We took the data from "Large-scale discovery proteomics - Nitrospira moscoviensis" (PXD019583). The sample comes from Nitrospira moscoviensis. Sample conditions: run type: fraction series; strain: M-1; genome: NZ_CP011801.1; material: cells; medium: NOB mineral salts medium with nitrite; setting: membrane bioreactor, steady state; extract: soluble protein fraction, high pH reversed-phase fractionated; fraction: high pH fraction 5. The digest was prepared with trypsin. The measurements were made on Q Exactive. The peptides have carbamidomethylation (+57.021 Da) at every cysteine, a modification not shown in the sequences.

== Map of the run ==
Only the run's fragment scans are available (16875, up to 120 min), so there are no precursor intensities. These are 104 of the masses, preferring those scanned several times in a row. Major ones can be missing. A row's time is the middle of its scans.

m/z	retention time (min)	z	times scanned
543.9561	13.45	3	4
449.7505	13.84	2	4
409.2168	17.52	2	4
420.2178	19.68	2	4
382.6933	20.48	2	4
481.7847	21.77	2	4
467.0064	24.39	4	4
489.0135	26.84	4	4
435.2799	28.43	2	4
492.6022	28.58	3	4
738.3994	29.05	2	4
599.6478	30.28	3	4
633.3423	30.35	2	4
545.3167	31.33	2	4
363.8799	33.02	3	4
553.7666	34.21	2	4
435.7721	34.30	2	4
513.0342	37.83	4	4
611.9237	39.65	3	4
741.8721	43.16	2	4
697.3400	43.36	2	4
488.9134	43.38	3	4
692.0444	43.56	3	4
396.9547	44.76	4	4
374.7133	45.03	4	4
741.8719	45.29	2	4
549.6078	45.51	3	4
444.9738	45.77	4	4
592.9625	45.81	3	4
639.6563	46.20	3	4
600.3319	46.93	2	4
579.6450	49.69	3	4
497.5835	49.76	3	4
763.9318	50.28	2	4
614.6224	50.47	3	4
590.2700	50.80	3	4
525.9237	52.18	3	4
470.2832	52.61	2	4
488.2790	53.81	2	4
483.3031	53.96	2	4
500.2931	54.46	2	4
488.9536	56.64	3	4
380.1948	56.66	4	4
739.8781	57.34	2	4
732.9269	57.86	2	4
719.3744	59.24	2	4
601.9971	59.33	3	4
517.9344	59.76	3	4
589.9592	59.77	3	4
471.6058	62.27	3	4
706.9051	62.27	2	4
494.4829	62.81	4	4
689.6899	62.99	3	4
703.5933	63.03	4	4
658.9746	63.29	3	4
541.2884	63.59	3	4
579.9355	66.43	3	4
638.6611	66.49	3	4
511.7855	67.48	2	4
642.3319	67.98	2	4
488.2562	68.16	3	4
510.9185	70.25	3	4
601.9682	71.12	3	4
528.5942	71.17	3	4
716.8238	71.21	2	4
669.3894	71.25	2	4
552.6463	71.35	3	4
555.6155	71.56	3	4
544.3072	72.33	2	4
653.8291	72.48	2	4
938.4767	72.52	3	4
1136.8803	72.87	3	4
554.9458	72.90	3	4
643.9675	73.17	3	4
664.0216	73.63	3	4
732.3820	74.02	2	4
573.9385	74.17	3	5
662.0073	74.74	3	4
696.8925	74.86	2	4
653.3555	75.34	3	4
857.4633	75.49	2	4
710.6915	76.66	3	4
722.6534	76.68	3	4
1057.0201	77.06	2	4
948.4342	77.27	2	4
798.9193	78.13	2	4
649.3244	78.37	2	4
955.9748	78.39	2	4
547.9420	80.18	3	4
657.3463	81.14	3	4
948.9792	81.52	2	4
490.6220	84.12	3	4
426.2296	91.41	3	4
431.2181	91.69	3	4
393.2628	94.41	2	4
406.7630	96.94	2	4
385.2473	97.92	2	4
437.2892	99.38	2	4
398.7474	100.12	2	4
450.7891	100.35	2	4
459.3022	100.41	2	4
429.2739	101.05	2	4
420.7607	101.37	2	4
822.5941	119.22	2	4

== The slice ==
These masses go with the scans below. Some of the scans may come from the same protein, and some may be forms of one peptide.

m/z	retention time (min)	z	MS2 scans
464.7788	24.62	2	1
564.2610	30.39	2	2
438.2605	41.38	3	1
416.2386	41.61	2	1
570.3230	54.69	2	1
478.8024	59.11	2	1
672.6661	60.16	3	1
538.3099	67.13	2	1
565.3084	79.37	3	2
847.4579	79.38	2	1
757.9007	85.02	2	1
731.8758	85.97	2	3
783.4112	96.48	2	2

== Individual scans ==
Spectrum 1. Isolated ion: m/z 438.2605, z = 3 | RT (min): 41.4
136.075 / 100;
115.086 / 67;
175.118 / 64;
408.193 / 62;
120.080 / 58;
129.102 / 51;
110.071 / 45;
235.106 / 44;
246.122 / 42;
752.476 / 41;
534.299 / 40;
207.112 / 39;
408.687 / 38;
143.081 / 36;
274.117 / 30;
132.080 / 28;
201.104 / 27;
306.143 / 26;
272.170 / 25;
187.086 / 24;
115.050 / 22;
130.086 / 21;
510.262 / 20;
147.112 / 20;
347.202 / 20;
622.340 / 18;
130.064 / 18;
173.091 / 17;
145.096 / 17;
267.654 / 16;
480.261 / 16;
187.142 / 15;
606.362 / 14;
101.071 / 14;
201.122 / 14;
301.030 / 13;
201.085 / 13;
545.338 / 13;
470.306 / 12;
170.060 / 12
Fragment ions: y1 = 147.112 | y3++ = 145.096 | y7 = 752.476 | b2 = 143.081 | y1-H2O = 129.102 | y1-NH3 = 130.086 | y2-NH3 = 201.122 | a2 = 115.086 | AAY internal = 306.143 | imm(Y) = 136.075
ID: AAAYALPRPLAAK
Conf.: uncertain

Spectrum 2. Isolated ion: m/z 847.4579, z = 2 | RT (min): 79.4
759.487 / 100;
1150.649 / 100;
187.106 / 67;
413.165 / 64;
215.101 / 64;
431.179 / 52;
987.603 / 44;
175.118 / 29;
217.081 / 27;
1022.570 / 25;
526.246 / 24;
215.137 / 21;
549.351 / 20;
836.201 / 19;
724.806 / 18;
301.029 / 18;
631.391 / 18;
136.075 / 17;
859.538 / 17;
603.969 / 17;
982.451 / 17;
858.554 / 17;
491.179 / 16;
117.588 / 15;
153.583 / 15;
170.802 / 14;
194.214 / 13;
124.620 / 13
Fragment ions: y4 = 549.351 | y6 = 759.487 | y7 = 858.554 | y8 = 987.603 | y9 = 1150.649 | b2 = 215.101 | b4 = 431.179 | b4-H2O = 413.165 | b5-H2O = 526.246 | a2 = 187.106 | DT internal = 217.081 | imm(Y) = 136.075
ID: DVDTIYEVPIVFRK
Conf.: secure

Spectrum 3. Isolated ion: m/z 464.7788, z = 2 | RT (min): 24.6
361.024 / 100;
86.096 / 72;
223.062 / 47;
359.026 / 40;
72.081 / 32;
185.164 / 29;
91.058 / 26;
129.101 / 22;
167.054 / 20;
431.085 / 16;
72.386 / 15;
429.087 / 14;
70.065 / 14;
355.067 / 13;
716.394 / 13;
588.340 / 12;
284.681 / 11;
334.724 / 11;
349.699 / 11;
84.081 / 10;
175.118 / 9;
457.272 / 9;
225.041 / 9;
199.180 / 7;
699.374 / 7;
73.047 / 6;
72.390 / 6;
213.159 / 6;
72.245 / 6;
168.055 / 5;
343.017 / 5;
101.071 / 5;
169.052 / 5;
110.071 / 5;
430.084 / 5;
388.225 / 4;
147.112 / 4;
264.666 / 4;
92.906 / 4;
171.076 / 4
Fragment ions: y1 = 175.118 | y3 = 388.225 | y5 = 588.340 | y6 = 716.394 | b2 = 213.159 | y6-NH3 = 699.374 | y6-H2O++ = 349.699 | a2 = 185.164 | imm(V) = 72.081 | imm(L/I) = 86.096 | imm(Q) = 101.071
ID: IVQSIVNR
Conf.: secure

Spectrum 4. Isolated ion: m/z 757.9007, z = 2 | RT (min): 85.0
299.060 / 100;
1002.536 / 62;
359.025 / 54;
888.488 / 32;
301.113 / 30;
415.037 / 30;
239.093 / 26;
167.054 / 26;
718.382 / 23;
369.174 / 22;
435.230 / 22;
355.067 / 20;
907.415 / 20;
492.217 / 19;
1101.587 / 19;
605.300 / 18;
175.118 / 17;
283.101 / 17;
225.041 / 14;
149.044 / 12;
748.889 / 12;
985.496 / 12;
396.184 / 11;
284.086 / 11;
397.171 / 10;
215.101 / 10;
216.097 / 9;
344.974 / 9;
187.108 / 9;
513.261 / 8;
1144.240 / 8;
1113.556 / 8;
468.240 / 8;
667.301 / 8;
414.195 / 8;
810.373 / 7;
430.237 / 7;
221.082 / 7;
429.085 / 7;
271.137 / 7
Fragment ions: y1 = 175.118 | y4 = 492.217 | y5 = 605.300 | y6 = 718.382 | y8 = 888.488 | y9 = 1002.536 | y10 = 1101.587 | b3 = 301.113 | b4 = 414.195 | b5 = 513.261 | y9-NH3 = 985.496 | b3-H2O = 283.101 | b3-NH3 = 284.086 | b4-H2O = 396.184 | b4-NH3 = 397.171 | b7-NH3 = 667.301 | precursor-H2O++ = 748.889 | VNG internal = 271.137
ID: QGDLVNGIILGMER
Conf.: secure

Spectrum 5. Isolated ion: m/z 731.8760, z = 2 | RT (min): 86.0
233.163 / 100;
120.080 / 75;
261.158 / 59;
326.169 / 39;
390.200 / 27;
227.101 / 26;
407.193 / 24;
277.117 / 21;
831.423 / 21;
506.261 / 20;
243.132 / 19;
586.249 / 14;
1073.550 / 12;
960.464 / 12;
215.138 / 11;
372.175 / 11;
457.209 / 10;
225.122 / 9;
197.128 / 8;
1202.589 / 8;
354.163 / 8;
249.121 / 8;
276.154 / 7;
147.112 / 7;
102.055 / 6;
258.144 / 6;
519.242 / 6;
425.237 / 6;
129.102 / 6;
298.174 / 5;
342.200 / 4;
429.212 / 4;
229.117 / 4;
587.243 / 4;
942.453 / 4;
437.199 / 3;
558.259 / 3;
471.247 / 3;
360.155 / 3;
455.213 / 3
Fragment ions: y1 = 147.112 | y2 = 276.154 | y3 = 407.193 | y4 = 506.261 | y7 = 831.423 | y8 = 960.464 | y9 = 1073.550 | y10 = 1202.589 | b2 = 261.158 | b3 = 390.200 | y1-H2O = 129.102 | y2-H2O = 258.144 | y8-H2O = 942.453 | a2 = 233.163 | VP internal = 197.128 | EL-CO internal = 215.138 | EL-H2O internal = 225.122 | PE internal = 227.101 | EV internal = 229.117 | EL internal = 243.132 | FE-CO internal = 249.121 | FE internal = 277.117 | EVP internal = 326.169 | LEV internal = 342.200 | ELE-H2O internal = 354.163 | EVM internal = 360.155 | ELE internal = 372.175 | VPEV internal = 425.237 | EVPE internal = 455.213 | PEVM internal = 457.209 | FELE internal = 519.242 | PEVME internal = 586.249 | imm(E) = 102.055 | imm(F) = 120.080
ID: LFELEVPEVMEK
Conf.: secure

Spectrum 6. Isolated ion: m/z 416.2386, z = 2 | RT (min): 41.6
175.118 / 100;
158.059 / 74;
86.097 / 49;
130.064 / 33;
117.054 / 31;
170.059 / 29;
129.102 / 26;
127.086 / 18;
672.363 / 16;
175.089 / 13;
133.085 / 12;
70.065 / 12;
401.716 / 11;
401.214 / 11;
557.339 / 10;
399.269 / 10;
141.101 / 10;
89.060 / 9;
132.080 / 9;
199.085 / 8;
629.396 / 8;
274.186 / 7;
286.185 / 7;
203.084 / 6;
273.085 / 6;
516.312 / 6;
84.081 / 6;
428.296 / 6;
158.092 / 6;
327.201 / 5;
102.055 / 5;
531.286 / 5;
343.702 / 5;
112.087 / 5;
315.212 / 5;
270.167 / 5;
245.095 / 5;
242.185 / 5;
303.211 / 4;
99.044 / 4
Fragment ions: y1 = 175.118 | y2 = 274.186 | y4 = 516.312 | y5 = 629.396 | b2 = 203.084 | y1-NH3 = 158.092 | a2 = 175.089 | imm(L/I) = 86.097 | imm(E) = 102.055 | imm(R-NH3) = 112.087
ID: AMLLEVR
Conf.: secure

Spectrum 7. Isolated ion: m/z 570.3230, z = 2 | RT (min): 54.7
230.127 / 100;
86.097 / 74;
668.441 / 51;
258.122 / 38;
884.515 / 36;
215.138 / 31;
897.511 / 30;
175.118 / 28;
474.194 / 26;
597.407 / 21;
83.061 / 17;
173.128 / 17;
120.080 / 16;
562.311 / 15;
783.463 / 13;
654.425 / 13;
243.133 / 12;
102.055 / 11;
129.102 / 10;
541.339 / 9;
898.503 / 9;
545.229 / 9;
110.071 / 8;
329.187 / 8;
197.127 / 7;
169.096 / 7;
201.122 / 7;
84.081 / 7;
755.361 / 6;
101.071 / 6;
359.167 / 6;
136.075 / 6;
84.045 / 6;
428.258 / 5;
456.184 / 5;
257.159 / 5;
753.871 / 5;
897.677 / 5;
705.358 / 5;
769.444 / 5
Fragment ions: y1 = 175.118 | y3 = 329.187 | y4 = 428.258 | y5 = 541.339 | y6 = 654.425 | y7 = 769.444 | y9 = 897.511 | b2 = 243.133 | a2 = 215.138 | imm(E-H2O) = 84.045 | imm(L/I) = 86.097 | imm(E) = 102.055
ID: LEGADILVGPR
Conf.: secure

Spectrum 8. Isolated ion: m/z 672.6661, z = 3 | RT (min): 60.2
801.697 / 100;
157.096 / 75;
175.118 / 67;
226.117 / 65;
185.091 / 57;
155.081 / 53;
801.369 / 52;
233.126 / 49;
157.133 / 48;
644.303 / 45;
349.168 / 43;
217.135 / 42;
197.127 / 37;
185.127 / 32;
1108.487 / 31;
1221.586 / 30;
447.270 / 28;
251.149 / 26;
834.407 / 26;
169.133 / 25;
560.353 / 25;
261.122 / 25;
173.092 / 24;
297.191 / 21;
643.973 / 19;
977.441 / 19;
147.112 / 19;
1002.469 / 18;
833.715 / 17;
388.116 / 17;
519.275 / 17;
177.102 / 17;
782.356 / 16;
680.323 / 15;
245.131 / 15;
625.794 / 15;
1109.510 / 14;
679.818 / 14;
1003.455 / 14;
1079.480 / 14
Fragment ions: y1 = 147.112 | y3 = 349.168 | y5 = 519.275 | y9 = 977.441 | y10 = 1108.487 | y12++ = 679.818 | b2 = 185.091 | a2 = 157.096 | PVIH internal = 447.270 | PVIHL internal = 560.353 | y12++ 13C = 680.323
ID: SPYPVIHLMSDQQAVSDK selected as M+1
Conf.: probable

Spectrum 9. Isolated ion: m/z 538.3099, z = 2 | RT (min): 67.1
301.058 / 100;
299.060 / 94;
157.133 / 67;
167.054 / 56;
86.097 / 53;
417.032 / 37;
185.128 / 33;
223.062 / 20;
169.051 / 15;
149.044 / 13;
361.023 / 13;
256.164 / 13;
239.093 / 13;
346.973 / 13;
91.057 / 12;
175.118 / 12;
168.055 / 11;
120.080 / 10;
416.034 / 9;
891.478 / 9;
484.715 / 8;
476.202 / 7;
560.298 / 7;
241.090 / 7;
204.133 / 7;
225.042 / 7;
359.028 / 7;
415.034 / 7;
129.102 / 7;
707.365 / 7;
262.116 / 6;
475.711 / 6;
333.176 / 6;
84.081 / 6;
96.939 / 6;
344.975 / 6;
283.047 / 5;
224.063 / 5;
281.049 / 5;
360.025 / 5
Fragment ions: y2 = 204.133 | y3 = 333.176 | y5 = 560.298 | y6 = 707.365 | y8 = 891.478 | b2 = 185.128 | b3 = 256.164 | y1-H2O = 129.102 | a2 = 157.133 | imm(K-NH3) = 84.081 | imm(L/I) = 86.097 | imm(F) = 120.080
ID: AIALFNLEGK
Conf.: secure

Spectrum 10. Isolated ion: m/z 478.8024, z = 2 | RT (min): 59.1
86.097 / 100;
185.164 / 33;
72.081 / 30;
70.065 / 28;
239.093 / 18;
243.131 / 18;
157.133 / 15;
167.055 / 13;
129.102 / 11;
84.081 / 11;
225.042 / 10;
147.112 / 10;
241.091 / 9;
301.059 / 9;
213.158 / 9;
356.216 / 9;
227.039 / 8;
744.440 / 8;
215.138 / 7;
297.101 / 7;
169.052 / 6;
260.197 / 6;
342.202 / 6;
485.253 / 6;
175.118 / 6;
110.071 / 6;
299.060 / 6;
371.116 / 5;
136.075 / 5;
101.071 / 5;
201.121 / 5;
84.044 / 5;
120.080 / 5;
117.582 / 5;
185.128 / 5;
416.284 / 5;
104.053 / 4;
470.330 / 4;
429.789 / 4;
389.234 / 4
Fragment ions: y1 = 147.112 | y2 = 260.197 | y3 = 389.234 | y6 = 744.440 | b2 = 213.158 | b3 = 342.202 | y1-H2O = 129.102 | a2 = 185.164 | EI-CO internal = 215.138 | EI internal = 243.131 | EII internal = 356.216 | imm(V) = 72.081 | imm(E-H2O) = 84.044 | imm(K-NH3) = 84.081 | imm(L/I) = 86.097
ID: LVEIIELK
Conf.: secure

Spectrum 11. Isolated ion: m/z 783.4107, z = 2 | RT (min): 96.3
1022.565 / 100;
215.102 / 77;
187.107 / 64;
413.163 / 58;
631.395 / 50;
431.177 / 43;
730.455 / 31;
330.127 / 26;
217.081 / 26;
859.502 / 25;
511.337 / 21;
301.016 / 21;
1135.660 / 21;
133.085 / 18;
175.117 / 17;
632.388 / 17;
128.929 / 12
Against scan 2, this peptide measures about 128.09 Da lighter. Recurring here: scan 2's b2 and b4. Shifted by that mass: that scan's y6 to 631.395 (y5 here), y7 to 730.455 (y6 here), y8 to 859.502 (y7 here), y9 to 1022.565 (y8 here).
Fragment ions: y1 = 175.117 | y5 = 631.395 | y6 = 730.455 | y7 = 859.502 | y8 = 1022.565 | y9 = 1135.660 | b2 = 215.102 | b3 = 330.127 | b4 = 431.177 | b4-H2O = 413.163 | a2 = 187.107 | DT internal = 217.081
ID: DVDTIYEVPIVFR
Conf.: secure

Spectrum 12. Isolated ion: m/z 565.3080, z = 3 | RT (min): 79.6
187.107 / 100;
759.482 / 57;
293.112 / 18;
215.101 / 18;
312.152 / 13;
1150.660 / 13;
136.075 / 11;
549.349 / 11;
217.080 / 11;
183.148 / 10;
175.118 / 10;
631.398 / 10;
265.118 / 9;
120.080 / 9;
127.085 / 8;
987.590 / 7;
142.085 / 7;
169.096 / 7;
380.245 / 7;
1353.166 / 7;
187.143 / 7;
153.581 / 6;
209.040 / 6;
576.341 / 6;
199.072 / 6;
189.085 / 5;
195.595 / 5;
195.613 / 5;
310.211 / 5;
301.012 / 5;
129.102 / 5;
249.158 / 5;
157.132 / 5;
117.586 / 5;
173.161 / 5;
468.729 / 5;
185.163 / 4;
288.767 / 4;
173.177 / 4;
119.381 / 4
The same neutral mass as scan 2, at another charge and at about the same time. Recurring here: that scan's b2, y4, y6, y8 and y9.
Fragment ions: y4 = 549.349 | y6 = 759.482 | y6++ = 380.245 | y8 = 987.590 | y9 = 1150.660 | b2 = 215.101 | y1-H2O = 129.102 | a2 = 187.107 | DT-CO internal = 189.085 | DT-H2O internal = 199.072 | DT internal = 217.080 | YE-CO internal = 265.118 | YE internal = 293.112 | VPI internal = 310.211 | imm(F) = 120.080 | imm(Y) = 136.075
ID: DVDTIYEVPIVFRK
Conf.: probable

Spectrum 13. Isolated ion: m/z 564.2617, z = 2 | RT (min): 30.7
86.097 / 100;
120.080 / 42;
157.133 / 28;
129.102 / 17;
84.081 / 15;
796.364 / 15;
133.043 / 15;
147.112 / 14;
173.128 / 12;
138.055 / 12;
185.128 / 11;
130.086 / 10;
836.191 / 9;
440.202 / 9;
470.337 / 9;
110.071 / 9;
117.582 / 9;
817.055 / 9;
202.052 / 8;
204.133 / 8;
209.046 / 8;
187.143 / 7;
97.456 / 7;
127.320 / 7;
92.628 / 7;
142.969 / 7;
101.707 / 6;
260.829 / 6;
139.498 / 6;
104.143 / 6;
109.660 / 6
Fragment ions: y1 = 147.112 | y6 = 796.364 | b2 = 185.128 | y1-H2O = 129.102 | y1-NH3 = 130.086 | a2 = 157.133 | imm(K-NH3) = 84.081 | imm(L/I) = 86.097 | imm(F) = 120.080 | imm(C(cam)) = 133.043
ID: IAM[Oxidation]FCNVEK
Conf.: probable

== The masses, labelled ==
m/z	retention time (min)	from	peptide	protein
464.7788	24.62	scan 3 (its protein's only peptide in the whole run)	IVQSIVNR	Class I SAM-dependent methyltransferase (A0A0K2G7R4) (rests on one peptide)
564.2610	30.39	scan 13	IAM[Oxidation]FCNVEK	pyrG
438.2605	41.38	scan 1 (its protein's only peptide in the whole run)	AAAYALPRPLAAK (uncertain)	ackA, if the peptide is right (rests on one peptide)
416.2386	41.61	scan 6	AMLLEVR	nusA
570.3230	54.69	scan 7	LEGADILVGPR	Putative 2Fe-2S ferredoxin (A0A0K2GJR2)
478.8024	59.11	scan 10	LVEIIELK	pyrG
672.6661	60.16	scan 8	SPYPVIHLMSDQQAVSDK selected as M+1	pyrG
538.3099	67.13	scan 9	AIALFNLEGK	Putative 2Fe-2S ferredoxin (A0A0K2GJR2)
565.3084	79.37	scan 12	DVDTIYEVPIVFRK	pyrG
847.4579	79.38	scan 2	DVDTIYEVPIVFRK	pyrG
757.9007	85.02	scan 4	QGDLVNGIILGMER	nusA
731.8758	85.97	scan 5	LFELEVPEVMEK	nusA
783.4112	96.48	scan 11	DVDTIYEVPIVFR	pyrG

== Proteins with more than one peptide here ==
- Scans 2, 8, 10, 11, 12 and 13: 5 peptides of CTP synthase (pyrG, A0A0K2GFH0). These scans cover residues 223-231, 239-252, 408-425 and 487-494 of its 533 residues.
- Scans 4, 5 and 6: 3 peptides of Transcription termination/antitermination protein NusA (nusA, A0A0K2GIS2). These scans cover residues 134-147, 180-186 and 207-218 of its 389 residues.
- Scans 7 and 9: 2 peptides of Putative 2Fe-2S ferredoxin (NITMOv2_4488, A0A0K2GJR2). These scans cover residues 27-36 and 92-102 of its 105 residues.